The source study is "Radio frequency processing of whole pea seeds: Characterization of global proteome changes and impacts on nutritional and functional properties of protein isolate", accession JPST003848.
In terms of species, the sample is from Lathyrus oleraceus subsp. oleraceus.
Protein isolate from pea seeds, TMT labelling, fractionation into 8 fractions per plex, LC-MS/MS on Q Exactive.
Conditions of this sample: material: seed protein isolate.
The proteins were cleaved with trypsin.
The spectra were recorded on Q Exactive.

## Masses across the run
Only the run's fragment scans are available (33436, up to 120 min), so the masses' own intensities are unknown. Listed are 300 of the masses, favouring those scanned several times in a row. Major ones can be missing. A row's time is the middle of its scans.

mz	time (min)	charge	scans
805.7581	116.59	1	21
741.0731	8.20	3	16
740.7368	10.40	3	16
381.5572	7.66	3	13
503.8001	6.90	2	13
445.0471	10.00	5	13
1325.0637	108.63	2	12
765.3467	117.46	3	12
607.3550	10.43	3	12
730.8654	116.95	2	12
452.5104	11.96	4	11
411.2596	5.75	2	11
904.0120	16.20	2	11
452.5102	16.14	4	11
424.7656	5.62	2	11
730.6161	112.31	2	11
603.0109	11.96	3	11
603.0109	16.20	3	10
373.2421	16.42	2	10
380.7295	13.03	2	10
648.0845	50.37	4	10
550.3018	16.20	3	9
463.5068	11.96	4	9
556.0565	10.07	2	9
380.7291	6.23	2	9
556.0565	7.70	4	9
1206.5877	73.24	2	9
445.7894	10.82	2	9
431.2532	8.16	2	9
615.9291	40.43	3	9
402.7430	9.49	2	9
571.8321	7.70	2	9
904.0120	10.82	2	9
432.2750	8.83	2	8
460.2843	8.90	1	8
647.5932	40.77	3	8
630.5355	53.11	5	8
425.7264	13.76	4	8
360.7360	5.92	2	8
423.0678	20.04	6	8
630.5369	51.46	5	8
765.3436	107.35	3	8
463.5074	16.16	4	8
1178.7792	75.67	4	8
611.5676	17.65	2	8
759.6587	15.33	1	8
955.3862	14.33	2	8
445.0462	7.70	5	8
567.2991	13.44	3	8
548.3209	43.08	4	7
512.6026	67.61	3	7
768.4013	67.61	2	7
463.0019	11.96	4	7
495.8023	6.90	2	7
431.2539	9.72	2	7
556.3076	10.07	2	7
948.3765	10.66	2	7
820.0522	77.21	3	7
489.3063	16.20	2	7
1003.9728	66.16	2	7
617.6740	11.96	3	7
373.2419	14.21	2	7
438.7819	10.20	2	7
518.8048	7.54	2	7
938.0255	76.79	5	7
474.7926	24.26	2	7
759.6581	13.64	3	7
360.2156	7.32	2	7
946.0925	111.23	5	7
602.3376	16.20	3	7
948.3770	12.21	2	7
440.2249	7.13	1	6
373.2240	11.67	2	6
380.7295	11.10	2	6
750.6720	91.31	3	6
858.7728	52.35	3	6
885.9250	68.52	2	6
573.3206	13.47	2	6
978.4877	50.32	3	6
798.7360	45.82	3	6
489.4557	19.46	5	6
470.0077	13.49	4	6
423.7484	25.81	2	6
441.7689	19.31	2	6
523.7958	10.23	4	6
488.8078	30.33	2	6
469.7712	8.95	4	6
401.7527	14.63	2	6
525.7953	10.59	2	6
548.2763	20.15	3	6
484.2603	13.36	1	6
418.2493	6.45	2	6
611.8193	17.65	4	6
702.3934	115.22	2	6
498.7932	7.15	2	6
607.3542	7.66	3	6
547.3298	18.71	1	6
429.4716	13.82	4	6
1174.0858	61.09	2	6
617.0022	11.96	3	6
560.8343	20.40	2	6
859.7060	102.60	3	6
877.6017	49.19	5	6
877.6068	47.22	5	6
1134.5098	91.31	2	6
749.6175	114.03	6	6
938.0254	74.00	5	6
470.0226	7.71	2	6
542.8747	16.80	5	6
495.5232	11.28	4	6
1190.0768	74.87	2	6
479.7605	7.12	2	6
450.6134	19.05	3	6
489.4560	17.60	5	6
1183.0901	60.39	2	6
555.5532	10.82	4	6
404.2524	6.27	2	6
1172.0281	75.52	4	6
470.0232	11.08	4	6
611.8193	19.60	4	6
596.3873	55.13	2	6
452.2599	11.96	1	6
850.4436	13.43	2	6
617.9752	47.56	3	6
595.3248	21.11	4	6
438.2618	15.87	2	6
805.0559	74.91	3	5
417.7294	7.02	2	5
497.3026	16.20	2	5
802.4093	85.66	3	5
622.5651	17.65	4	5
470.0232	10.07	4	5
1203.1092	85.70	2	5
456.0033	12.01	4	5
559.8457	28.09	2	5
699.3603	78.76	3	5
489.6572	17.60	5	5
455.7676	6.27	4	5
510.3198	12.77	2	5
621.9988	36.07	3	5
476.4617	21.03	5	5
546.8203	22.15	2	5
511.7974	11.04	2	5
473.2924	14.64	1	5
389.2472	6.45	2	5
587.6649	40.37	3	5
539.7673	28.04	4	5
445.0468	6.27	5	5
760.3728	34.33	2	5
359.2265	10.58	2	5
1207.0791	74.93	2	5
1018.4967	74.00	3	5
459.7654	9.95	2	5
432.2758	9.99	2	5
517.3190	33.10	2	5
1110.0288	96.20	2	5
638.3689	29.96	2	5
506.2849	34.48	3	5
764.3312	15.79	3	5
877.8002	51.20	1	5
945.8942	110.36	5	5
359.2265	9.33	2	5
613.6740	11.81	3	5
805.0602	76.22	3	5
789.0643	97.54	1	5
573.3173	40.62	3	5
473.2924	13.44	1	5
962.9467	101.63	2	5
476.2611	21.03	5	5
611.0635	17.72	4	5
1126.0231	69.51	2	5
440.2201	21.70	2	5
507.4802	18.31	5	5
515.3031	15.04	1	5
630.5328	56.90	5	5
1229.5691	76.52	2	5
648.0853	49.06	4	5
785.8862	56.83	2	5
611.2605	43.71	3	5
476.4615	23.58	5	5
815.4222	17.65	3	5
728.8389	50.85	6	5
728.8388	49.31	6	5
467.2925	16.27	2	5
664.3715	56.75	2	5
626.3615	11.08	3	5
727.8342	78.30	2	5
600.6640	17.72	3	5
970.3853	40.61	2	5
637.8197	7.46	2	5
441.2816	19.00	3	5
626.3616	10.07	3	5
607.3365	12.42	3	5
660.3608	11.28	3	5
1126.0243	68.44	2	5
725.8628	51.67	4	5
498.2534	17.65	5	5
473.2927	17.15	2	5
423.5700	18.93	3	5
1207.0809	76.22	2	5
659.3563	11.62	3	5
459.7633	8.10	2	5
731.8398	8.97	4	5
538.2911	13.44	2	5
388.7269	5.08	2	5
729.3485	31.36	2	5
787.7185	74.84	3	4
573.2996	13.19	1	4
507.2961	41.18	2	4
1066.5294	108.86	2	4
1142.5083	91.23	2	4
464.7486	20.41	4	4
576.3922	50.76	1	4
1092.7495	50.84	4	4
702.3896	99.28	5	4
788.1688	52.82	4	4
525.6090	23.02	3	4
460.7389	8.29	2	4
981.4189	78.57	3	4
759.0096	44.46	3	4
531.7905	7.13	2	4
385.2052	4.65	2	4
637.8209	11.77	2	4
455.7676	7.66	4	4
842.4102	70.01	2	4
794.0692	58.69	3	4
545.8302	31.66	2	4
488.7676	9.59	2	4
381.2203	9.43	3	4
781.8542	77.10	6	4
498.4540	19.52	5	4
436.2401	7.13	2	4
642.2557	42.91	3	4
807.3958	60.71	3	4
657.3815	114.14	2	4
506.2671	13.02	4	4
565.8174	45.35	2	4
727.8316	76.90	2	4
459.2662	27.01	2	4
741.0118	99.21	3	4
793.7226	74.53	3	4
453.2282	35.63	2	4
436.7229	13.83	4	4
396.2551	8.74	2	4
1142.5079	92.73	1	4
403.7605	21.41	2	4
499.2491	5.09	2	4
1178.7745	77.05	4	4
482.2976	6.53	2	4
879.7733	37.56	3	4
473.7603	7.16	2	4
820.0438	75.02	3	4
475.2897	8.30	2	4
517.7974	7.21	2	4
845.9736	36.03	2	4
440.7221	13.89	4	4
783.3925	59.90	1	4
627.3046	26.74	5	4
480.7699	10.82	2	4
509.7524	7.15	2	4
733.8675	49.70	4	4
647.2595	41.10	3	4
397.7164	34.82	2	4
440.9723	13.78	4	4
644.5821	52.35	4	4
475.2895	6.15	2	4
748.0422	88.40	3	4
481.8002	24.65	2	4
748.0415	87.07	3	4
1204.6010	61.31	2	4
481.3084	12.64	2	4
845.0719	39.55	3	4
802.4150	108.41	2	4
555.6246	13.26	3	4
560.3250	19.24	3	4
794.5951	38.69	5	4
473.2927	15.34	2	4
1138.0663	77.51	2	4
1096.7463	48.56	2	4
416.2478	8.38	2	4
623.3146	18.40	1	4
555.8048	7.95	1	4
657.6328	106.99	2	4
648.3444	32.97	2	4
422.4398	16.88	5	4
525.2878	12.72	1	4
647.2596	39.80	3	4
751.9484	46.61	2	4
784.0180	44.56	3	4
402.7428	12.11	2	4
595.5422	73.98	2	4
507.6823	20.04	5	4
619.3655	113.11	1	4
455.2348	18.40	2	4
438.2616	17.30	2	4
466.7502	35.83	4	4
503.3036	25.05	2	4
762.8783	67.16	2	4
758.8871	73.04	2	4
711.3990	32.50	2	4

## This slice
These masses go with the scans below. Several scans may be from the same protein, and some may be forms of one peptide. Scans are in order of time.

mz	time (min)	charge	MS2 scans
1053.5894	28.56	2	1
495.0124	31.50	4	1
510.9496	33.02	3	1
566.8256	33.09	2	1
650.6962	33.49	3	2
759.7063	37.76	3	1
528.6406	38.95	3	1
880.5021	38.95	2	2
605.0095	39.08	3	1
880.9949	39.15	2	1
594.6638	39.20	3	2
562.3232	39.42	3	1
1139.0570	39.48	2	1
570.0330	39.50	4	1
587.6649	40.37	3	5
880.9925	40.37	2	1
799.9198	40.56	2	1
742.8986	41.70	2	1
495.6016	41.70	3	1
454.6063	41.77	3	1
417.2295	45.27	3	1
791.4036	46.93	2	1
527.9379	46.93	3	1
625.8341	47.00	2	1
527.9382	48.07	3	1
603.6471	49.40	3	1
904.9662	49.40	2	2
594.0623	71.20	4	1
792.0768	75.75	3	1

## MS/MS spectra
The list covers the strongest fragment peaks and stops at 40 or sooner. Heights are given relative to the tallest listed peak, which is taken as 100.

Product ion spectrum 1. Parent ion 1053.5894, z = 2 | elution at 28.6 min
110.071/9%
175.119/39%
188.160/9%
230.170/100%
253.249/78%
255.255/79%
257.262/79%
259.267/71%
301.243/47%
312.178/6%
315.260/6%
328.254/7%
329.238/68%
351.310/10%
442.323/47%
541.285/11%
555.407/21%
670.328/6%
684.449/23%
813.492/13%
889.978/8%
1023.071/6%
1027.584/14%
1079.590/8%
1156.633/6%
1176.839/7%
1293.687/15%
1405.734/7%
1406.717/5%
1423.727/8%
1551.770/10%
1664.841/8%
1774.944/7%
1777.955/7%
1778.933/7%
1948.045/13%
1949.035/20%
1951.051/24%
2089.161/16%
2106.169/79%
Peptide candidates: {"(tmt)-VLLEEHEK(tmt)ETQHR": "99%"}
Matched peaks: 110.071 (immonium H), 175.119 (y1), 230.170 (whole tag), 301.243 (a1), 312.178 (y2), 329.238 (b1), 442.323 (b2), 541.285 (y4), 555.407 (b3), 670.328 (y5), 684.449 (b4), 813.492 (b5), 1027.584 (y6), 1079.590 (b7), 1156.633 (y7), 1293.687 (y8), 1551.770 (y10), 1664.841 (y11), 2106.169 (precursor)

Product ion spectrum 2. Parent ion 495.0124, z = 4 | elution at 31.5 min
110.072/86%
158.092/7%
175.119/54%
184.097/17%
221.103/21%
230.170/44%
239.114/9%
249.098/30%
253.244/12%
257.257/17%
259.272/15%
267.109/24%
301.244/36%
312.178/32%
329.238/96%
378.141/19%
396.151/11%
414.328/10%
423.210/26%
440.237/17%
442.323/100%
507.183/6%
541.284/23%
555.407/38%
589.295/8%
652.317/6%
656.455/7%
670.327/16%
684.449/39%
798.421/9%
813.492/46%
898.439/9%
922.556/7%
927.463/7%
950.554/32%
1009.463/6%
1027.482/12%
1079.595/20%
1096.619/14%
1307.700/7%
Relative to scan 1, this peptide measures about 129.14 Da lighter. Recurring here: scan 1's b3, b4, b5, b7, y1, y2, y4 and y5. Moved by the same mass: scan 1's y6 to 898.439, y7 to 1027.482.
Peptide candidates: {"(tmt)-VLLEEHEK(succ)ETQHR": "90%"}
Matched peaks: 110.072 (immonium H), 158.092 (y1-NH3), 175.119 (y1), 230.170 (whole tag), 239.114 (int EH-CO), 249.098 (int EH-H2O), 267.109 (int EH), 301.244 (a1), 312.178 (y2), 329.238 (b1), 378.141 (int EEH-H2O), 396.151 (int EEH), 414.328 (a2), 423.210 (y3-NH3), 440.237 (y3), 442.323 (b2), 541.284 (y4), 555.407 (b3), 652.317 (y5-H2O), 656.455 (a4), 670.327 (y5), 684.449 (b4), 813.492 (b5), 898.439 (y6), 922.556 (a6), 950.554 (b6), 1009.463 (y7-H2O), 1027.482 (y7), 1079.595 (b7), 1307.700 (b8)

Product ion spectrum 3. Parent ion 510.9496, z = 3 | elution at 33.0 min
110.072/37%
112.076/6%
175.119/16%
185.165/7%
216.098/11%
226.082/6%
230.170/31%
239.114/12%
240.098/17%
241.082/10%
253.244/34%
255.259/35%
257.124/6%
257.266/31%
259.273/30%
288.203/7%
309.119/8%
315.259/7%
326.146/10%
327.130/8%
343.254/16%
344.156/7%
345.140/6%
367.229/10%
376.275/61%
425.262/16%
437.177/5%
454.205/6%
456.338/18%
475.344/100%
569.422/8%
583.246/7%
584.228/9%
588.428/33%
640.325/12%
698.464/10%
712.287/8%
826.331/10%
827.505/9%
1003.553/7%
Peptide candidates: {"QQSQEENVIVK(tmt)": "99%"}
Matched peaks: 216.098 (int QS), 230.170 (whole tag), 239.114 (b2-H2O), 240.098 (b2-NH3), 257.124 (b2), 326.146 (b3-H2O), 327.130 (b3-NH3), 344.156 (b3), 345.140 (int SQE), 376.275 (y1), 454.205 (b4-H2O), 475.344 (y2), 583.246 (b5-H2O), 584.228 (b5-NH3), 588.428 (y3), 712.287 (b6-H2O), 826.331 (b7-H2O)

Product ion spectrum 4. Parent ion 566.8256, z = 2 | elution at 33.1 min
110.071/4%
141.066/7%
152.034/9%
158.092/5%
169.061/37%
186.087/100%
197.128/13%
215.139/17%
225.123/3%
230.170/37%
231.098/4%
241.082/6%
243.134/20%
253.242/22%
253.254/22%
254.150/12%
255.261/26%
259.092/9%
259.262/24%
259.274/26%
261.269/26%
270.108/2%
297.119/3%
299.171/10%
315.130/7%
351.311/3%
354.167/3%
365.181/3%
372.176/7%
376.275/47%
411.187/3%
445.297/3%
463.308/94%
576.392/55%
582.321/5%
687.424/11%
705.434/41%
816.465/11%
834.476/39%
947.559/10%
Peptide candidates: {"GQIEELSK(tmt)": "99%"}
Matched peaks: 158.092 (a2), 169.061 (b2-NH3), 186.087 (b2), 215.139 (int IE-CO), 225.123 (int IE-H2O), 230.170 (whole tag), 231.098 (int EE-CO), 241.082 (int EE-H2O), 243.134 (int IE), 259.092 (int EE), 299.171 (b3), 354.167 (int IEE-H2O), 372.176 (int IEE), 376.275 (y1), 411.187 (b4-NH3), 445.297 (y2-H2O), 463.308 (y2), 576.392 (y3), 687.424 (y4-H2O), 705.434 (y4), 816.465 (y5-H2O), 834.476 (y5), 947.559 (y6)

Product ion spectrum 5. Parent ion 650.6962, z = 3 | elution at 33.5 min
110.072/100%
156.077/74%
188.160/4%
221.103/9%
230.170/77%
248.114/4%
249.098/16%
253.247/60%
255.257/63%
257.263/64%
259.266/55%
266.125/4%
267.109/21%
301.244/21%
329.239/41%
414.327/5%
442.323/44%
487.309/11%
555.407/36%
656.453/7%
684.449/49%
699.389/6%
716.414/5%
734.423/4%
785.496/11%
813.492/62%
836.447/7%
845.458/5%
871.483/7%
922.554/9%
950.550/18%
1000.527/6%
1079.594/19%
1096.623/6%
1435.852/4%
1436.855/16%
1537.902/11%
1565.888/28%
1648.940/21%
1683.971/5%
Relative to scan 1, the neutral mass is about 156.10 Da lighter. Shared peaks include scan 1's b1, b2, b3, b4, b5 and b7. Shifted by that mass: that scan's y2 to 156.077 (y1 here), y6 to 871.483 (y5 here), y7 to 1000.527 (y6 here).
Peptide candidates: {"(tmt)-VLLEEHEK(tmt)ETQH": "99%"}
Matched peaks: 110.072 (immonium H), 156.077 (y1), 230.170 (whole tag), 266.125 (y2-H2O), 267.109 (y2-NH3), 301.244 (a1), 329.239 (b1), 414.327 (a2), 442.323 (b2), 487.309 (int EK(tmt)), 555.407 (b3), 656.453 (a4), 684.449 (b4), 716.414 (int K(tmt)ETQ), 785.496 (a5), 813.492 (b5), 871.483 (y5), 922.554 (a6), 950.550 (b6), 1000.527 (y6), 1079.594 (b7), 1436.855 (b8), 1537.902 (a9), 1565.888 (b9), 1648.940 (b10-H2O)

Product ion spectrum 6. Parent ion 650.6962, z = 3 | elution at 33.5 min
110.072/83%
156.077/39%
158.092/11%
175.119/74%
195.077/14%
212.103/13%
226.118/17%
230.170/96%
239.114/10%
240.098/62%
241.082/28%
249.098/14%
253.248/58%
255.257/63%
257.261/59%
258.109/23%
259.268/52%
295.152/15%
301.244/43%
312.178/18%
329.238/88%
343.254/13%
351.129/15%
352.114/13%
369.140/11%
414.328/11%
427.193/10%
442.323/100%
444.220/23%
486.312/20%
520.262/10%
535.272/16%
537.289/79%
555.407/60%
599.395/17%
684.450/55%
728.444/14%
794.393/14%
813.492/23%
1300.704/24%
The same precursor as scan 5 and at about the same time. The peaks in common include that scan's b1, b2, b3, b4, b5 and y1.
Peptide candidates: {"(tmt)-VLLEEHEK(tmt)ETQH": "99%"}
Matched peaks: 110.072 (immonium H), 156.077 (y1), 230.170 (whole tag), 301.244 (a1), 329.238 (b1), 414.328 (a2), 442.323 (b2), 555.407 (b3), 684.450 (b4), 813.492 (b5)

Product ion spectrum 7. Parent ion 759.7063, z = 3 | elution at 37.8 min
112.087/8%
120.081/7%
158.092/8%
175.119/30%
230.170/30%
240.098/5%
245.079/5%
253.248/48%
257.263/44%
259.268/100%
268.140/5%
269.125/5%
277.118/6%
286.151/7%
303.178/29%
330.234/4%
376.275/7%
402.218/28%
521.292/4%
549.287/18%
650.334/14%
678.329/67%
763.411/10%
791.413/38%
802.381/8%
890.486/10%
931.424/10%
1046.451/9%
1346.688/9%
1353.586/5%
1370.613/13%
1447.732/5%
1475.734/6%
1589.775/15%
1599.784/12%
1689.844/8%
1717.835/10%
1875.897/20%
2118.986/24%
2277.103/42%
Peptide candidates: {"(tmt)-GDFELVGQRN(deam)ENQQEQR": "99%"}
Matched peaks: 112.087 (immonium R-NH3), 120.081 (immonium F), 158.092 (y1-NH3), 175.119 (y1), 230.170 (whole tag), 245.079 (int N(deam)E), 277.118 (int FE), 286.151 (y2-NH3), 303.178 (y2), 402.218 (b2), 521.292 (a3), 549.287 (b3), 650.334 (a4), 678.329 (b4), 791.413 (b5), 802.381 (y6), 890.486 (b6), 931.424 (y7), 1046.451 (y8), 1346.688 (b10), 1370.613 (y11-NH3), 1447.732 (a11), 1475.734 (b11), 1589.775 (b12), 1599.784 (y13), 1689.844 (a13), 1717.835 (b13), 1875.897 (y15), 2277.103 (precursor)

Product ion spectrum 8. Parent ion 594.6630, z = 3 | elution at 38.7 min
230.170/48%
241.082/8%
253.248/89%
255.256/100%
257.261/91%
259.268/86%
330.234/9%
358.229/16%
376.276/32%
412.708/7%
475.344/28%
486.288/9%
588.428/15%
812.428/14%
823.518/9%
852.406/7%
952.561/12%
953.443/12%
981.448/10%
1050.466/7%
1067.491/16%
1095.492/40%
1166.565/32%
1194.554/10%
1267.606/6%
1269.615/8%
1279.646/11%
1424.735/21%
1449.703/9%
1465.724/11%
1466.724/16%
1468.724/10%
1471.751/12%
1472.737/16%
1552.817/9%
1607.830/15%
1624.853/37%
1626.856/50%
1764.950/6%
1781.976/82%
Against scan 3, the neutral mass is about 251.14 Da heavier. Shared peaks include scan 3's y1, y2 and y3.
Peptide candidates: {"(tmt)-QQSQEENVIVK(tmt), carrying a sodium ion in place of a proton (+21.982 Da) at an undetermined site": "90%"}
Matched peaks: 230.170 (whole tag), 330.234 (a1), 358.229 (b1), 376.276 (y1), 475.344 (y2), 486.288 (b2), 588.428 (y3), 952.561 (y6), 981.448 (b6), 1067.491 (a7), 1095.492 (b7), 1166.565 (a8), 1194.554 (b8), 1781.976 (precursor)

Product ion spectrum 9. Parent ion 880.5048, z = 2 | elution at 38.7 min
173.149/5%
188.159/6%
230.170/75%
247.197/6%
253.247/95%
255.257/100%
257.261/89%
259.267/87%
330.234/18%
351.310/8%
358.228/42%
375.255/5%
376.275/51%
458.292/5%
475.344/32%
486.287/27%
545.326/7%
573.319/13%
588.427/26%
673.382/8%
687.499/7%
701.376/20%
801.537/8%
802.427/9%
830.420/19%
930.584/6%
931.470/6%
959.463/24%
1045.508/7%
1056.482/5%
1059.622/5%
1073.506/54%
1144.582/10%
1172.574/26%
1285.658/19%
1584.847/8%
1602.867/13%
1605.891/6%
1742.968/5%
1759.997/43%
Against scan 3, this peptide measures about 229.17 Da heavier. Recurring here: that scan's y1, y2 and y3. Moved by the same mass: that scan's b2 to 486.287, b3 to 573.319.
Peptide candidates: {"(tmt)-QQSQEENVIVK(tmt)": "99%"}
Matched peaks: 230.170 (whole tag), 330.234 (a1), 358.228 (b1), 376.275 (y1), 458.292 (a2), 475.344 (y2), 486.287 (b2), 545.326 (a3), 573.319 (b3), 588.427 (y3), 673.382 (a4), 687.499 (y4), 701.376 (b4), 801.537 (y5), 802.427 (a5), 830.420 (b5), 930.584 (y6), 931.470 (a6), 959.463 (b6), 1045.508 (a7), 1056.482 (b7-NH3), 1059.622 (y7), 1073.506 (b7), 1144.582 (a8), 1172.574 (b8), 1285.658 (b9), 1759.997 (precursor)

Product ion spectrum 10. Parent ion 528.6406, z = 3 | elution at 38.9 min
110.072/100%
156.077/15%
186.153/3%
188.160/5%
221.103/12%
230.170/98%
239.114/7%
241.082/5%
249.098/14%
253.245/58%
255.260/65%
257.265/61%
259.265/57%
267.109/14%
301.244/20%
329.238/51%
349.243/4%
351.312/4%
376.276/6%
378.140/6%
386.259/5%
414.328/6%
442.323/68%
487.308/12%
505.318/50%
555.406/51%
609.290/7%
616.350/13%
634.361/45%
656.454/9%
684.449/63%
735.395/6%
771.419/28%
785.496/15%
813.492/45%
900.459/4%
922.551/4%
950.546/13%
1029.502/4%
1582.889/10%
Relative to scan 5, this peptide measures about 366.17 Da lighter. The peaks in common include that scan's b1, b2, b3, b4, b5 and b6. Shifted by that mass: that scan's y5 to 505.318 (y2 here), y6 to 634.361 (y3 here).
Peptide candidates: {"(tmt)-VLLEEHEK(tmt)E": "99%"}
Matched peaks: 110.072 (immonium H), 230.170 (whole tag), 239.114 (int EH-CO), 249.098 (int EH-H2O), 267.109 (int EH), 301.244 (a1), 329.238 (b1), 414.328 (a2), 442.323 (b2), 487.308 (y2-H2O), 505.318 (y2), 555.406 (b3), 616.350 (y3-H2O), 634.361 (y3), 656.454 (a4), 684.449 (b4), 771.419 (y4), 785.496 (a5), 813.492 (b5), 900.459 (y5), 922.551 (a6), 950.546 (b6), 1029.502 (y6)

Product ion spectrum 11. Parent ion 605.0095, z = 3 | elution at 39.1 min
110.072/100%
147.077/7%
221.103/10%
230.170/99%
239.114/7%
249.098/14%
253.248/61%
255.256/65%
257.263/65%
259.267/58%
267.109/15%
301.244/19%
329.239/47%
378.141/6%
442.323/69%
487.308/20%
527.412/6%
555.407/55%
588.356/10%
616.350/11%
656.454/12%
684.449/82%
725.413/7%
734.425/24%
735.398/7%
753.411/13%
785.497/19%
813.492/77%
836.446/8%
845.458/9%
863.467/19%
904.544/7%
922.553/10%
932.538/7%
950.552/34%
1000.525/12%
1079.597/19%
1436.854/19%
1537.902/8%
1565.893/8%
Compared with scan 5, the neutral mass is about 137.06 Da lighter. Shared peaks include scan 5's b2, b3, b4, b5, b6, b7, b8 and b9. Moved by the same mass: that scan's y5 to 734.425 (y4 here), y6 to 863.467 (y5 here).
Peptide candidates: {"(tmt)-VLLEEHEK(tmt)ETQ": "99%"}
Matched peaks: 110.072 (immonium H), 147.077 (y1), 230.170 (whole tag), 239.114 (int EH-CO), 249.098 (int EH-H2O), 267.109 (int EH), 301.244 (a1), 329.239 (b1), 442.323 (b2), 487.308 (int EK(tmt)), 527.412 (a3), 555.407 (b3), 588.356 (int K(tmt)ET), 616.350 (int EK(tmt)E), 656.454 (a4), 684.449 (b4), 734.425 (y4), 753.411 (int EHEK(tmt)), 785.497 (a5), 813.492 (b5), 845.458 (y5-H2O), 863.467 (y5), 922.553 (a6), 932.538 (b6-H2O), 950.552 (b6), 1000.525 (y6), 1079.597 (b7), 1436.854 (b8), 1537.902 (a9), 1565.893 (b9)

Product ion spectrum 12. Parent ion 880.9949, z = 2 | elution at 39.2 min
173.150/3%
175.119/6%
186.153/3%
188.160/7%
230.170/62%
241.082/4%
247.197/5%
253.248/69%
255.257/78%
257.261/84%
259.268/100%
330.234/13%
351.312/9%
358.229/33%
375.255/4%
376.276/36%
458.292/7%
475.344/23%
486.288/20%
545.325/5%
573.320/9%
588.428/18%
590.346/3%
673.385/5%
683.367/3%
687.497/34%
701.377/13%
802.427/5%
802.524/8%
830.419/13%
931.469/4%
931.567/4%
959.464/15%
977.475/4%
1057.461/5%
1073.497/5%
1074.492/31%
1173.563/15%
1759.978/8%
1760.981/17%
Compared with scan 9, this peptide measures about 0.98 Da heavier. Recurring here: scan 9's b3, b4, b5, b6, y1, y2, y3 and y4. Shifted by that mass: scan 9's b7 to 1074.492, b8 to 1173.563, y5 to 802.524, y6 to 931.567.
Peptide candidates: {"(tmt)-QQSQEEN(deam)VIVK(tmt)": "99%"}
Matched peaks: 230.170 (whole tag), 330.234 (a1), 358.229 (b1), 376.276 (y1), 458.292 (a2), 475.344 (y2), 486.288 (b2), 545.325 (a3), 573.320 (b3), 588.428 (y3), 673.385 (a4), 683.367 (b4-H2O), 687.497 (y4), 701.377 (b4), 802.427 (a5), 802.524 (y5), 830.419 (b5), 931.469 (a6), 931.567 (y6), 959.464 (b6), 1057.461 (b7-NH3), 1074.492 (b7), 1173.563 (b8), 1760.981 (precursor)

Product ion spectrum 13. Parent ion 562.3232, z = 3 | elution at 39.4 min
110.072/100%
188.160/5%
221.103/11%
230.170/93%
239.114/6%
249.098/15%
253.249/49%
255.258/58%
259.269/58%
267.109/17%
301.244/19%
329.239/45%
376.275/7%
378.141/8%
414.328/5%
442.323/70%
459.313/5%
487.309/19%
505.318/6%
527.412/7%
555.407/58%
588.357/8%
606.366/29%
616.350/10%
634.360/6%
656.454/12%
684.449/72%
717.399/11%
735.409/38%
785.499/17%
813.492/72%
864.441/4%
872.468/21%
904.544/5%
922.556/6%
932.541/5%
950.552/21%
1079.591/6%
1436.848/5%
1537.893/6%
Relative to scan 10, this peptide measures about 101.05 Da heavier. Recurring here: that scan's b1, b2, b3, b4, b5 and b6. Moved by the same mass: that scan's y2 to 606.366 (y3 here), y3 to 735.409 (y4 here), y4 to 872.468 (y5 here).
Peptide candidates: {"(tmt)-VLLEEHEK(tmt)ET": "99%"}
Matched peaks: 110.072 (immonium H), 230.170 (whole tag), 239.114 (int EH-CO), 249.098 (int EH-H2O), 267.109 (int EH), 301.244 (a1), 329.239 (b1), 414.328 (a2), 442.323 (b2), 459.313 (int EK(tmt)-CO), 487.309 (int EK(tmt)), 527.412 (a3), 555.407 (b3), 588.357 (y3-H2O), 606.366 (y3), 616.350 (int EK(tmt)E), 656.454 (a4), 684.449 (b4), 717.399 (y4-H2O), 735.409 (y4), 785.499 (a5), 813.492 (b5), 872.468 (y5), 922.556 (a6), 932.541 (b6-H2O), 950.552 (b6), 1079.591 (b7), 1436.848 (b8)

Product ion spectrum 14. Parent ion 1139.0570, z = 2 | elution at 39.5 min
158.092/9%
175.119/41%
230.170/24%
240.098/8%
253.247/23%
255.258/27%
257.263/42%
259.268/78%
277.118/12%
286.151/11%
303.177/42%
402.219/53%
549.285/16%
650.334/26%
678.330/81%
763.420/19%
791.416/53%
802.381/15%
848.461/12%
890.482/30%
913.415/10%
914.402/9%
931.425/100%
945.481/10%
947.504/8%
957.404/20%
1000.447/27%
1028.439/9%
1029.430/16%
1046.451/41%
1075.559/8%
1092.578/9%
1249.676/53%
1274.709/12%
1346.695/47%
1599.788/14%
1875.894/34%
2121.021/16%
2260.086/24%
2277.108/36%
Same neutral mass as scan 7, at another charge, but 2 min later. Recurring here: that scan's b10, y1, y2, y6, y7, y8, y13 and y15.
Peptide candidates: {"(tmt)-GDFELVGQRN(deam)ENQQEQR": "99%"}
Matched peaks: 158.092 (y1-NH3), 175.119 (y1), 230.170 (whole tag), 277.118 (int FE), 286.151 (y2-NH3), 303.177 (y2), 402.219 (b2), 549.285 (b3), 650.334 (a4), 678.330 (b4), 763.420 (a5), 791.416 (b5), 802.381 (y6), 890.482 (b6), 913.415 (y7-H2O), 914.402 (y7-NH3), 931.425 (y7), 947.504 (b7), 1028.439 (y8-H2O), 1029.430 (y8-NH3), 1046.451 (y8), 1075.559 (b8), 1346.695 (b10), 1599.788 (y13), 1875.894 (y15), 2277.108 (precursor)

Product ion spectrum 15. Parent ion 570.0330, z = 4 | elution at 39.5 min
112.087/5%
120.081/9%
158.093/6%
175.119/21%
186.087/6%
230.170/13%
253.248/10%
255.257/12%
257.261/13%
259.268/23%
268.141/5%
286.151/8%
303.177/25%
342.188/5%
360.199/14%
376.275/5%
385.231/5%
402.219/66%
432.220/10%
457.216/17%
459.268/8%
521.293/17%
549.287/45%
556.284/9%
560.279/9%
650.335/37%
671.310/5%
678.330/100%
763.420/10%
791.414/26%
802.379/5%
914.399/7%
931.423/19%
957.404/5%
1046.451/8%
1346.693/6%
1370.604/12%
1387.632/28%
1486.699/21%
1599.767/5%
The same neutral mass as scan 14, in a different charge state and at about the same time. The peaks in common include that scan's b4, b5, b10, y1, y2, y6, y7 and y8.
Peptide candidates: {"(tmt)-GDFELVGQRN(deam)ENQQEQR": "98%"}
Matched peaks: 112.087 (immonium R-NH3), 120.081 (immonium F), 158.093 (y1-NH3), 175.119 (y1), 186.087 (int GQ), 230.170 (whole tag), 286.151 (y2-NH3), 303.177 (y2), 342.188 (int GQR), 402.219 (b2), 432.220 (y3), 457.216 (int GQRN(deam)), 521.293 (a3), 549.287 (b3), 560.279 (y4), 650.335 (a4), 671.310 (y5-NH3), 678.330 (b4), 763.420 (a5), 791.414 (b5), 802.379 (y6), 914.399 (y7-NH3), 931.423 (y7), 1046.451 (y8), 1346.693 (b10), 1370.604 (y11-NH3), 1387.632 (y11), 1486.699 (y12)

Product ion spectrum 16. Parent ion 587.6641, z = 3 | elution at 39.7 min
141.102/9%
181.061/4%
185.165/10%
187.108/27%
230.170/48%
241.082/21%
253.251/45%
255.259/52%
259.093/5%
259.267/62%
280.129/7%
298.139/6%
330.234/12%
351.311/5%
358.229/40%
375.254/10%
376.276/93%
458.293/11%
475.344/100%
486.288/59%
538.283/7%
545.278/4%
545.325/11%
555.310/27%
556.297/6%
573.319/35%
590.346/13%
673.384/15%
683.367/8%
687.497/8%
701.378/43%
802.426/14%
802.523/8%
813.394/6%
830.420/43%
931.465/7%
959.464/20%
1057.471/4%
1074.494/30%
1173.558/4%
The same neutral mass as scan 12, at another charge. Shared peaks include that scan's b5, b6, b7, b8, y1, y2, y4 and y5.
Peptide candidates: {"(tmt)-QQSQEEN(deam)VIVK(tmt)": "99%"}
Matched peaks: 230.170 (whole tag), 241.082 (int EE-H2O), 259.093 (int EE), 330.234 (a1), 358.229 (b1), 376.276 (y1), 458.293 (a2), 475.344 (y2), 486.288 (b2), 545.325 (a3), 555.310 (b3-H2O), 556.297 (b3-NH3), 573.319 (b3), 673.384 (a4), 683.367 (b4-H2O), 687.497 (y4), 701.378 (b4), 802.426 (a5), 802.523 (y5), 813.394 (b5-NH3), 830.420 (b5), 931.465 (a6), 959.464 (b6), 1057.471 (b7-NH3), 1074.494 (b7), 1173.558 (b8)

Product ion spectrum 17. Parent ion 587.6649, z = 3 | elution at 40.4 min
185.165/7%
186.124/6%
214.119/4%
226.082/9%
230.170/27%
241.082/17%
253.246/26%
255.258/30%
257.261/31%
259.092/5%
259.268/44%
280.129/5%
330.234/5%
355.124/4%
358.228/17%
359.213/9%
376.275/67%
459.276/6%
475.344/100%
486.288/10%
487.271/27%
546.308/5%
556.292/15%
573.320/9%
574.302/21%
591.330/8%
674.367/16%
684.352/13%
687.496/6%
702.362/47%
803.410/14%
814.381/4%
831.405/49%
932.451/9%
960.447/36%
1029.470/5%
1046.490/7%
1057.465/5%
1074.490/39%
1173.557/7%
Peptide candidates: {"(tmt)-QQ(deam)SQEENVIVK(tmt)": "40%", "(tmt)-Q(deam)QSQEENVIVK(tmt)": "40%", "(tmt)-QQSQ(deam)EENVIVK(tmt)": "15%"}
Matched peaks (top candidate): 186.124 (int NV-CO), 214.119 (int NV), 230.170 (whole tag), 241.082 (int EE-H2O), 259.092 (int EE), 330.234 (a1), 358.228 (b1), 376.275 (y1), 459.276 (a2), 475.344 (y2), 487.271 (b2), 546.308 (a3), 556.292 (b3-H2O), 574.302 (b3), 674.367 (a4), 684.352 (b4-H2O), 687.496 (y4), 702.362 (b4), 803.410 (a5), 814.381 (b5-NH3), 831.405 (b5), 932.451 (a6), 960.447 (b6), 1046.490 (a7), 1057.465 (b7-NH3), 1074.490 (b7), 1173.557 (b8)

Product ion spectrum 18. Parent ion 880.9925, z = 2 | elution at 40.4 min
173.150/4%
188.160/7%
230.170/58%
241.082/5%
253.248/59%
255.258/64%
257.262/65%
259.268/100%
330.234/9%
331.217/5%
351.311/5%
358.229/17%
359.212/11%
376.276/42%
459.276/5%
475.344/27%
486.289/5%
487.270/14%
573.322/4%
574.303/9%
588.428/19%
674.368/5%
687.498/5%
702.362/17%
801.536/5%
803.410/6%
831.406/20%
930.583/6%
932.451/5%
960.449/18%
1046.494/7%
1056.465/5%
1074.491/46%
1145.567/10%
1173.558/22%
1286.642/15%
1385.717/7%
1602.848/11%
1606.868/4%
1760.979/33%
The same neutral mass as scan 16, in a different charge state. A modification may sit on another residue here, which would move the fragments between the two sites. Recurring here: scan 16's b1, b7, b8, y1, y2 and y4.
Peptide candidates: {"(tmt)-QQ(deam)SQEENVIVK(tmt)": "70%", "(tmt)-QQSQ(deam)EENVIVK(tmt)": "15%", "(tmt)-Q(deam)QSQEENVIVK(tmt)": "15%"}
Matched peaks (top candidate): 230.170 (whole tag), 330.234 (a1), 358.229 (b1), 376.276 (y1), 459.276 (a2), 475.344 (y2), 487.270 (b2), 574.303 (b3), 588.428 (y3), 674.368 (a4), 687.498 (y4), 702.362 (b4), 801.536 (y5), 803.410 (a5), 831.406 (b5), 930.583 (y6), 932.451 (a6), 960.449 (b6), 1046.494 (a7), 1074.491 (b7), 1145.567 (a8), 1173.558 (b8), 1286.642 (b9), 1385.717 (b10), 1760.979 (precursor)

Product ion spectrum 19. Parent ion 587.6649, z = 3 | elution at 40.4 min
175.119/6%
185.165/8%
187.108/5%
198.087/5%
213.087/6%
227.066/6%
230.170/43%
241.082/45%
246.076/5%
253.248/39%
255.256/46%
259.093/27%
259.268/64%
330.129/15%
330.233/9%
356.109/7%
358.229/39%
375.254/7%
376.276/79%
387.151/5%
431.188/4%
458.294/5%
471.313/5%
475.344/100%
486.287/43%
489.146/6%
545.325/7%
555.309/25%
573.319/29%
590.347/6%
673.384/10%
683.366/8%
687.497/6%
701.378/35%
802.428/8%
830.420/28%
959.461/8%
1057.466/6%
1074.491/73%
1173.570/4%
Same neutral mass as scan 12, in a different charge state. Shared peaks include that scan's b3, b4, b5, b6, b7, y1, y2 and y4.
Peptide candidates: {"(tmt)-QQSQEEN(deam)VIVK(tmt)": "99%"}
Matched peaks: 230.170 (whole tag), 241.082 (int EE-H2O), 259.093 (int EE), 330.233 (a1), 358.229 (b1), 376.276 (y1), 387.151 (int QEE), 458.294 (a2), 475.344 (y2), 486.287 (b2), 545.325 (a3), 555.309 (b3-H2O), 573.319 (b3), 673.384 (a4), 683.366 (b4-H2O), 687.497 (y4), 701.378 (b4), 802.428 (a5), 830.420 (b5), 959.461 (b6), 1057.466 (b7-NH3), 1074.491 (b7)

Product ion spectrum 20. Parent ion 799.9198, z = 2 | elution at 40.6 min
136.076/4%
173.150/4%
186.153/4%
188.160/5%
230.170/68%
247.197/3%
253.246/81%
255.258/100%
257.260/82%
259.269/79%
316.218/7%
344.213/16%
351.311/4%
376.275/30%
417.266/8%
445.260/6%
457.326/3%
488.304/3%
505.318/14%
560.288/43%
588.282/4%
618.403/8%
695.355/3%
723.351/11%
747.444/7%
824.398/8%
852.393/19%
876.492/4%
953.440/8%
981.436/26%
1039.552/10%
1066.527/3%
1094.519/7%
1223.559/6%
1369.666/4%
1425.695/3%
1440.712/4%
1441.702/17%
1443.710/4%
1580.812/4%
Peptide candidates: {"(tmt)-NTDYEEIEK(tmt)": "99%"}
Matched peaks: 136.076 (immonium Y), 230.170 (whole tag), 316.218 (a1), 344.213 (b1), 376.275 (y1), 417.266 (a2), 445.260 (b2), 505.318 (y2), 560.288 (b3), 618.403 (y3), 695.355 (a4), 723.351 (b4), 747.444 (y4), 824.398 (a5), 852.393 (b5), 876.492 (y5), 953.440 (a6), 981.436 (b6), 1039.552 (y6), 1066.527 (a7), 1094.519 (b7), 1223.559 (b8)

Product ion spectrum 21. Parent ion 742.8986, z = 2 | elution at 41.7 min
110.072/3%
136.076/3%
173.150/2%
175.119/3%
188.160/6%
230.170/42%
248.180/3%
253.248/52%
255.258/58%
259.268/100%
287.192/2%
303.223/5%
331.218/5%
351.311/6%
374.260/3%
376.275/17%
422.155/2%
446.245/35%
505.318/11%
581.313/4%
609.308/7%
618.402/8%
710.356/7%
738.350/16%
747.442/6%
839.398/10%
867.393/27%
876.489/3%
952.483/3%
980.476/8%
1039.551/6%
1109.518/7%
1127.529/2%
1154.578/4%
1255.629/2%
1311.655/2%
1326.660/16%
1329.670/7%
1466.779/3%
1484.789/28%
Against scan 20, the neutral mass is about 114.04 Da lighter. The peaks in common include scan 20's y1, y2, y3, y4, y5 and y6. Moved by the same mass: scan 20's b2 to 331.218 (b1 here), b3 to 446.245 (b2 here), b4 to 609.308 (b3 here), b5 to 738.350 (b4 here), b6 to 867.393 (b5 here).
Peptide candidates: {"(tmt)-TDYEEIEK(tmt)": "99%"}
Matched peaks: 136.076 (immonium Y), 230.170 (whole tag), 303.223 (a1), 331.218 (b1), 376.275 (y1), 422.155 (int YEE), 446.245 (b2), 505.318 (y2), 581.313 (a3), 609.308 (b3), 618.402 (y3), 710.356 (a4), 738.350 (b4), 747.442 (y4), 839.398 (a5), 867.393 (b5), 876.489 (y5), 952.483 (a6), 980.476 (b6), 1039.551 (y6), 1109.518 (b7), 1154.578 (y7), 1484.789 (precursor)

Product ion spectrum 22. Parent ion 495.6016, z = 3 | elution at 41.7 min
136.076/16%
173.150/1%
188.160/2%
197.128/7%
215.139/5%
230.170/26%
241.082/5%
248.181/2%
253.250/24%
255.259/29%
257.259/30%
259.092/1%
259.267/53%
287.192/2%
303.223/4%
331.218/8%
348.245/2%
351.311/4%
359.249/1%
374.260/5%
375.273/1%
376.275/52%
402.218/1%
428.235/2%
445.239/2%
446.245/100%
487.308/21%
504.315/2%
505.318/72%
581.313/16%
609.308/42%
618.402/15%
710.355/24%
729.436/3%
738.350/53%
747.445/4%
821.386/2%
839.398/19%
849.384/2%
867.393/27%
The same neutral mass as scan 21, at another charge and at about the same time. Recurring here: that scan's b2, b3, b4, b5, y1, y2, y3 and y4.
Peptide candidates: {"(tmt)-TDYEEIEK(tmt)": "99%"}
Matched peaks: 136.076 (immonium Y), 230.170 (whole tag), 241.082 (int EE-H2O), 259.092 (int EE), 303.223 (a1), 331.218 (b1), 359.249 (y1-NH3), 376.275 (y1), 428.235 (b2-H2O), 446.245 (b2), 487.308 (y2-H2O), 505.318 (y2), 581.313 (a3), 609.308 (b3), 618.402 (y3), 710.355 (a4), 729.436 (y4-H2O), 738.350 (b4), 747.445 (y4), 839.398 (a5), 849.384 (b5-H2O), 867.393 (b5)

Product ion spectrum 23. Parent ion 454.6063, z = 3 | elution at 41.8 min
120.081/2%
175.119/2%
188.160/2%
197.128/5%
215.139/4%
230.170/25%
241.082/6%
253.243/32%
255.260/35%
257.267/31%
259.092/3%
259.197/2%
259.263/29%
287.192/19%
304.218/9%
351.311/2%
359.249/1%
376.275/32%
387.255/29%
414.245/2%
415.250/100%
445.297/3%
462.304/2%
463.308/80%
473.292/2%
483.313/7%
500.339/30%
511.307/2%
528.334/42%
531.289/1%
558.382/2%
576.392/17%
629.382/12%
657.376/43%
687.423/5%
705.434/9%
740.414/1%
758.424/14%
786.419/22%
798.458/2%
Relative to scan 4, this peptide measures about 229.16 Da heavier. Shared peaks include that scan's y1, y2, y3 and y4. Shifted by that mass: that scan's b2 to 415.250, b3 to 528.334.
Peptide candidates: {"(tmt)-GQIEELSK(tmt)": "99%"}
Matched peaks: 230.170 (whole tag), 241.082 (int EE-H2O), 259.092 (int EE), 259.197 (a1), 287.192 (b1), 359.249 (y1-NH3), 376.275 (y1), 387.255 (a2), 415.250 (b2), 445.297 (y2-H2O), 463.308 (y2), 500.339 (a3), 511.307 (b3-NH3), 528.334 (b3), 558.382 (y3-H2O), 576.392 (y3), 629.382 (a4), 657.376 (b4), 687.423 (y4-H2O), 705.434 (y4), 758.424 (a5), 786.419 (b5)

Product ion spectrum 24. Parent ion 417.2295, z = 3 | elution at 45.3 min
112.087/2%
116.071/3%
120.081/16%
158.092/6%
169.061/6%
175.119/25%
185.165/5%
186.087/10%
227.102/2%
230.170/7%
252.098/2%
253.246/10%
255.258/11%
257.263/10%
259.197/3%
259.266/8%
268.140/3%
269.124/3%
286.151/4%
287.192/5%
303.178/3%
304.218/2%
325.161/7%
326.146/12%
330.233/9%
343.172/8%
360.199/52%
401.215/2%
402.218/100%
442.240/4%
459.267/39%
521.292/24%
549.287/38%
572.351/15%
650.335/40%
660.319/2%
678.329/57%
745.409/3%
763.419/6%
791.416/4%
Against scan 7, this peptide measures about 1027.43 Da lighter. The peaks in common include scan 7's b2, b3, b4, b5, y1 and y2. Moved by the same mass: that scan's y13 to 572.351 (y5 here).
Peptide candidates: {"(tmt)-GDFELVGQR": "99%"}
Matched peaks: 112.087 (immonium R-NH3), 120.081 (immonium F), 158.092 (y1-NH3), 175.119 (y1), 186.087 (int GQ), 230.170 (whole tag), 259.197 (a1), 286.151 (y2-NH3), 287.192 (b1), 303.178 (y2), 343.172 (y3-NH3), 360.199 (y3), 402.218 (b2), 442.240 (y4-NH3), 459.267 (y4), 521.292 (a3), 549.287 (b3), 572.351 (y5), 650.335 (a4), 660.319 (b4-H2O), 678.329 (b4), 763.419 (a5), 791.416 (b5)

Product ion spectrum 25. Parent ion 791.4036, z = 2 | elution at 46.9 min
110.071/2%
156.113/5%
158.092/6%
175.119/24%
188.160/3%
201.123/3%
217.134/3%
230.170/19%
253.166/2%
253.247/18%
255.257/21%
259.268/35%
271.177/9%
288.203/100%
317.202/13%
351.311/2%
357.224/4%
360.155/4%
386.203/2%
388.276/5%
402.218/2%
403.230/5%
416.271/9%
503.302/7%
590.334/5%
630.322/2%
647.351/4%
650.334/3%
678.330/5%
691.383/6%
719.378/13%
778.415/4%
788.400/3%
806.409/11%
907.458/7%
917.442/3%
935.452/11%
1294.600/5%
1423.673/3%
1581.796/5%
Peptide candidates: {"(tmt)-SVSSESEPFN(deam)LR": "99%"}
Matched peaks: 158.092 (y1-NH3), 175.119 (y1), 230.170 (whole tag), 271.177 (y2-NH3), 288.203 (y2), 317.202 (b1), 360.155 (int PFN(deam)), 386.203 (y3-NH3), 388.276 (a2), 403.230 (y3), 416.271 (b2), 503.302 (b3), 590.334 (b4), 630.322 (y5-NH3), 647.351 (y5), 691.383 (a5), 719.378 (b5), 778.415 (a6), 788.400 (b6-H2O), 806.409 (b6), 907.458 (a7), 917.442 (b7-H2O), 935.452 (b7), 1294.600 (b10), 1581.796 (precursor)

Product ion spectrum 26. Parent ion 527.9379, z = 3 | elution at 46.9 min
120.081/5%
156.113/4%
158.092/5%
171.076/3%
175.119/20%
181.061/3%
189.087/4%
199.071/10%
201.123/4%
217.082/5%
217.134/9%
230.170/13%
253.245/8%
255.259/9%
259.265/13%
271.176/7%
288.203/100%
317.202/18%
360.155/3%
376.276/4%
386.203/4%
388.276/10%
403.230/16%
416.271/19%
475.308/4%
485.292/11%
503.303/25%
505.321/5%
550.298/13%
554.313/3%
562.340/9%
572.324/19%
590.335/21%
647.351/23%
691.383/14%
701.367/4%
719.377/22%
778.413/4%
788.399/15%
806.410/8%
The same neutral mass as scan 25, at another charge and at about the same time. The peaks in common include that scan's b3, b4, b5, b6, y1, y2, y3 and y5.
Peptide candidates: {"(tmt)-SVSSESEPFN(deam)LR": "99%"}
Matched peaks: 120.081 (immonium F), 158.092 (y1-NH3), 175.119 (y1), 189.087 (int SE-CO), 199.071 (int SE-H2O), 217.082 (int SE), 230.170 (whole tag), 271.176 (y2-NH3), 288.203 (y2), 317.202 (b1), 360.155 (int PFN(deam)), 386.203 (y3-NH3), 388.276 (a2), 403.230 (y3), 416.271 (b2), 475.308 (a3), 485.292 (b3-H2O), 503.303 (b3), 550.298 (y4), 562.340 (a4), 572.324 (b4-H2O), 590.335 (b4), 647.351 (y5), 691.383 (a5), 701.367 (b5-H2O), 719.377 (b5), 778.413 (a6), 788.399 (b6-H2O), 806.410 (b6)

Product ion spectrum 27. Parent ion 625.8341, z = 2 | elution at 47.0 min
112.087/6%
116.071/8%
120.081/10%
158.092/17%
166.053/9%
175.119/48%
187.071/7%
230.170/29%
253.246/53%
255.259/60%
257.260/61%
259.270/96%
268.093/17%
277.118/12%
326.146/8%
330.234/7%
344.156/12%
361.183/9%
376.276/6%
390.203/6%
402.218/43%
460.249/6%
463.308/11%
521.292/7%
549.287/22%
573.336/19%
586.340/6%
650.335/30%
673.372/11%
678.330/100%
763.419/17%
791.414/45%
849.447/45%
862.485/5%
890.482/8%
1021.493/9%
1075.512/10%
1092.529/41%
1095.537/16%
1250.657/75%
Against scan 24, the neutral mass is about 0.99 Da heavier. The peaks in common include that scan's b2, b3, b4, b5 and y1. Moved by the same mass: scan 24's y3 to 361.183, y4 to 460.249, y5 to 573.336.
Peptide candidates: {"(tmt)-GDFELVGQ(deam)R": "98%"}
Matched peaks: 112.087 (immonium R-NH3), 120.081 (immonium F), 158.092 (y1-NH3), 175.119 (y1), 230.170 (whole tag), 344.156 (y3-NH3), 361.183 (y3), 390.203 (int FEL), 402.218 (b2), 460.249 (y4), 521.292 (a3), 549.287 (b3), 573.336 (y5), 650.335 (a4), 678.330 (b4), 763.419 (a5), 791.414 (b5), 849.447 (y7), 862.485 (a6), 890.482 (b6), 1250.657 (precursor)

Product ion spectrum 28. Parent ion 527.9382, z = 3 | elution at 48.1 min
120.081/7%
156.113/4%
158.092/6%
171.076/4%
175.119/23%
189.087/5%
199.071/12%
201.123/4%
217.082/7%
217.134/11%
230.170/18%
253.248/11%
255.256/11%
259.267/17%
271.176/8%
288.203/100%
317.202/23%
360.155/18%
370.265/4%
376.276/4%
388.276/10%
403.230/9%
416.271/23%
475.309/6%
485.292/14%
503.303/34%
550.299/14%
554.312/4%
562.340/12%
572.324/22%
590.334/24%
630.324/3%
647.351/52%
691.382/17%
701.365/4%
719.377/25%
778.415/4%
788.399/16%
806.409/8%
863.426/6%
Same neutral mass as scan 25, in a different charge state. The peaks in common include scan 25's b3, b4, b5, b6, y1, y2, y3 and y5.
Peptide candidates: {"(tmt)-SVSSESEPFN(deam)LR": "99%"}
Matched peaks: 120.081 (immonium F), 158.092 (y1-NH3), 175.119 (y1), 189.087 (int SE-CO), 199.071 (int SE-H2O), 217.082 (int SE), 230.170 (whole tag), 271.176 (y2-NH3), 288.203 (y2), 317.202 (b1), 360.155 (int PFN(deam)), 388.276 (a2), 403.230 (y3), 416.271 (b2), 475.309 (a3), 485.292 (b3-H2O), 503.303 (b3), 550.299 (y4), 562.340 (a4), 572.324 (b4-H2O), 590.334 (b4), 630.324 (y5-NH3), 647.351 (y5), 691.382 (a5), 701.365 (b5-H2O), 719.377 (b5), 778.415 (a6), 788.399 (b6-H2O), 806.409 (b6), 863.426 (y7)

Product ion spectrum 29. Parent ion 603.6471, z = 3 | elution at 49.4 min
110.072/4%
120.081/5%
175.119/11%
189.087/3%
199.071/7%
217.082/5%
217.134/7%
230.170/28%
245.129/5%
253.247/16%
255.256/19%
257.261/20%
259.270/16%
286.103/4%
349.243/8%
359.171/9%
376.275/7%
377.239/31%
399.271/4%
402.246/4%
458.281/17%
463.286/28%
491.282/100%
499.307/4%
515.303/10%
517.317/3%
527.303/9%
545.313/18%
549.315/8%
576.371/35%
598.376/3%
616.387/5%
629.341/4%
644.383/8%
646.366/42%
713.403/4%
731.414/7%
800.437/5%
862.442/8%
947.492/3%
Peptide candidates: {"(tmt)-K(succ)SVSSESEPFNLR": "90%"}
Matched peaks: 120.081 (immonium F), 175.119 (y1), 230.170 (whole tag), 359.171 (int PFN), 402.246 (y3), 458.281 (b1), 517.317 (a2), 527.303 (b2-H2O), 545.313 (b2), 549.315 (y4), 616.387 (a3), 629.341 (y5-NH3), 644.383 (b3), 646.366 (y5), 713.403 (b4-H2O), 731.414 (b4), 800.437 (b5-H2O), 862.442 (y7), 947.492 (b6)

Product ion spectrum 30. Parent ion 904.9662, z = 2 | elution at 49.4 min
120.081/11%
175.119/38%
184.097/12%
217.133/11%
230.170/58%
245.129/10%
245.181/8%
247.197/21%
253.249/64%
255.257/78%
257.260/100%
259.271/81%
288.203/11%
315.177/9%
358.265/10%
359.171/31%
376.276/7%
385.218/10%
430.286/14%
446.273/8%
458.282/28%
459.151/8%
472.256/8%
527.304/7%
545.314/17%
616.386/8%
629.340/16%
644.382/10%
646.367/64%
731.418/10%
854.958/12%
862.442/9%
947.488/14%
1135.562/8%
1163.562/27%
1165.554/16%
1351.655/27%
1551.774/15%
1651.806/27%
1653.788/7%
Same neutral mass as scan 29, in a different charge state and at about the same time. Recurring here: scan 29's b1, b2, b3, b4, b6, y1, y5 and y7.
Peptide candidates: {"(tmt)-K(succ)SVSSESEPFNLR": "90%"}
Matched peaks: 120.081 (immonium F), 175.119 (y1), 230.170 (whole tag), 288.203 (y2), 359.171 (int PFN), 385.218 (y3-NH3), 430.286 (a1), 458.282 (b1), 472.256 (int PFNL), 527.304 (b2-H2O), 545.314 (b2), 616.386 (a3), 629.340 (y5-NH3), 644.382 (b3), 646.367 (y5), 731.418 (b4), 862.442 (y7), 947.488 (b6), 1135.562 (a8), 1163.562 (b8), 1165.554 (y10), 1351.655 (y12)

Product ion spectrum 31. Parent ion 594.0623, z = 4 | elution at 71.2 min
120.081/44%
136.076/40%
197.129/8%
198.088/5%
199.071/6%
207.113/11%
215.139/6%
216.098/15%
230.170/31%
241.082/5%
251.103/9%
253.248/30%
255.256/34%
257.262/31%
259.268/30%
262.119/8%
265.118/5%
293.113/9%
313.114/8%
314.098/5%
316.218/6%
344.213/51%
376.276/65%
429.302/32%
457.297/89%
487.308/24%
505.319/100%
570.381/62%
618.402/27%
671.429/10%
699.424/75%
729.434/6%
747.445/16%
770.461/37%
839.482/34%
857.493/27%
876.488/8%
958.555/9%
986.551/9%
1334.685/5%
Against scan 20, the neutral mass is about 774.40 Da heavier. Shared peaks include that scan's b1, y1, y2, y3, y4 and y5. Moved by the same mass: that scan's b3 to 1334.685 (b10 here).
Peptide candidates: {"(tmt)-NILEASFNTDYEEIEK(tmt)": "99%"}
Matched peaks: 120.081 (immonium F), 136.076 (immonium Y), 198.088 (int NT-H2O), 216.098 (int NT), 230.170 (whole tag), 262.119 (int FN), 265.118 (int YE-CO), 293.113 (int YE), 316.218 (a1), 344.213 (b1), 376.276 (y1), 429.302 (a2), 457.297 (b2), 487.308 (y2-H2O), 505.319 (y2), 570.381 (b3), 618.402 (y3), 671.429 (a4), 699.424 (b4), 729.434 (y4-H2O), 747.445 (y4), 770.461 (b5), 839.482 (b6-H2O), 857.493 (b6), 876.488 (y5), 986.551 (b7-H2O), 1334.685 (b10)

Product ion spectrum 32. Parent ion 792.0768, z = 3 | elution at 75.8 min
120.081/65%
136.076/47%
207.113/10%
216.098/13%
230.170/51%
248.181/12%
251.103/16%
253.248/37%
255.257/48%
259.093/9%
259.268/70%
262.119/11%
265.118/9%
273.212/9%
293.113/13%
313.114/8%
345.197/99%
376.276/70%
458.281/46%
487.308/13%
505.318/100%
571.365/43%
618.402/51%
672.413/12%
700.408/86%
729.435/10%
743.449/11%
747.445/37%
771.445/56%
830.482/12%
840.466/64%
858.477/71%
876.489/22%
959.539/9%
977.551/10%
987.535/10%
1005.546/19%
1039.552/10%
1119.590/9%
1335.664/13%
Against scan 31, the neutral mass is about 0.99 Da heavier. Recurring here: scan 31's y1, y2, y3, y4 and y5. Shifted by that mass: scan 31's b1 to 345.197, b2 to 458.281, b3 to 571.365, b4 to 700.408, b5 to 771.445.
Peptide candidates: {"(tmt)-N(deam)ILEASFNTDYEEIEK(tmt)": "99%"}
Matched peaks: 120.081 (immonium F), 136.076 (immonium Y), 216.098 (int NT), 230.170 (whole tag), 259.093 (int EE), 262.119 (int FN), 265.118 (int YE-CO), 293.113 (int YE), 345.197 (b1), 376.276 (y1), 458.281 (b2), 487.308 (y2-H2O), 505.318 (y2), 571.365 (b3), 618.402 (y3), 672.413 (a4), 700.408 (b4), 729.435 (y4-H2O), 743.449 (a5), 747.445 (y4), 771.445 (b5), 830.482 (a6), 840.466 (b6-H2O), 858.477 (b6), 876.489 (y5), 977.551 (a7), 987.535 (b7-H2O), 1005.546 (b7), 1039.552 (y6), 1119.590 (b8), 1335.664 (b10)

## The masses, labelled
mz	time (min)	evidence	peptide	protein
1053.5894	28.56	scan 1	(tmt)-VLLEEHEK(tmt)ETQHR	Vicilin (P13918)
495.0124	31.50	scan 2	(tmt)-VLLEEHEK(succ)ETQHR	Vicilin (P13918)
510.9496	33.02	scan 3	QQSQEENVIVK(tmt)	Vicilin (P13918)
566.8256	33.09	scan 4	GQIEELSK(tmt)	Vicilin (P13918)
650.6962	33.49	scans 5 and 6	(tmt)-VLLEEHEK(tmt)ETQH	Vicilin (P13918)
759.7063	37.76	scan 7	(tmt)-GDFELVGQRN(deam)ENQQEQR	Vicilin (P13918)
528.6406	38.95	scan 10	(tmt)-VLLEEHEK(tmt)E	Vicilin (P13918)
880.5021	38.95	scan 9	(tmt)-QQSQEENVIVK(tmt)	Vicilin (P13918)
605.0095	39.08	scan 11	(tmt)-VLLEEHEK(tmt)ETQ	Vicilin (P13918)
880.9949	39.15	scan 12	(tmt)-QQSQEEN(deam)VIVK(tmt)	Vicilin (P13918)
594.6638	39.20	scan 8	(tmt)-QQSQEENVIVK(tmt) with a sodium ion in place of a proton (+21.982 Da); the site is not settled	Vicilin (P13918)
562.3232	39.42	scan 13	(tmt)-VLLEEHEK(tmt)ET	Vicilin (P13918)
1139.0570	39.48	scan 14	(tmt)-GDFELVGQRN(deam)ENQQEQR	Vicilin (P13918)
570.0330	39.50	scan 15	(tmt)-GDFELVGQRN(deam)ENQQEQR	Vicilin (P13918)
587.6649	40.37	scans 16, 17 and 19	(tmt)-QQSQEEN(deam)VIVK(tmt)	Vicilin (P13918)
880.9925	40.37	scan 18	(tmt)-QQ(deam)SQEENVIVK(tmt) (site uncertain)	Vicilin (P13918)
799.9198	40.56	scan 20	(tmt)-NTDYEEIEK(tmt)	Vicilin (P13918)
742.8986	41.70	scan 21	(tmt)-TDYEEIEK(tmt)	Vicilin (P13918)
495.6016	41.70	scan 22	(tmt)-TDYEEIEK(tmt)	Vicilin (P13918)
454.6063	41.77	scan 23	(tmt)-GQIEELSK(tmt)	Vicilin (P13918)
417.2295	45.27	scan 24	(tmt)-GDFELVGQR	Vicilin (P13918)
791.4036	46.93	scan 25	(tmt)-SVSSESEPFN(deam)LR	Vicilin (P13918)
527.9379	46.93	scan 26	(tmt)-SVSSESEPFN(deam)LR	Vicilin (P13918)
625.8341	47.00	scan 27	(tmt)-GDFELVGQ(deam)R	Vicilin (P13918)
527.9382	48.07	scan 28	(tmt)-SVSSESEPFN(deam)LR	Vicilin (P13918)
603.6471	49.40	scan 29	(tmt)-K(succ)SVSSESEPFNLR	Vicilin (P13918)
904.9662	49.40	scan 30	(tmt)-K(succ)SVSSESEPFNLR	Vicilin (P13918)
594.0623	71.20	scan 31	(tmt)-NILEASFNTDYEEIEK(tmt)	Vicilin (P13918)
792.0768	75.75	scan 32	(tmt)-N(deam)ILEASFNTDYEEIEK(tmt)	Vicilin (P13918)

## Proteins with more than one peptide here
- Scans 1, 2, 3, 4, 5, 6, 7, 8, 9, 10, 11, 12, 13, 14, 15, 16, 17, 18, 19, 20, 21, 22, 23, 24, 25, 26, 27, 28, 29, 30, 31 and 32: 14 peptides of Vicilin (P13918). These scans cover residues 180-208, 216-226, 230-237, 245-257 and 318-334 of its 459 residues.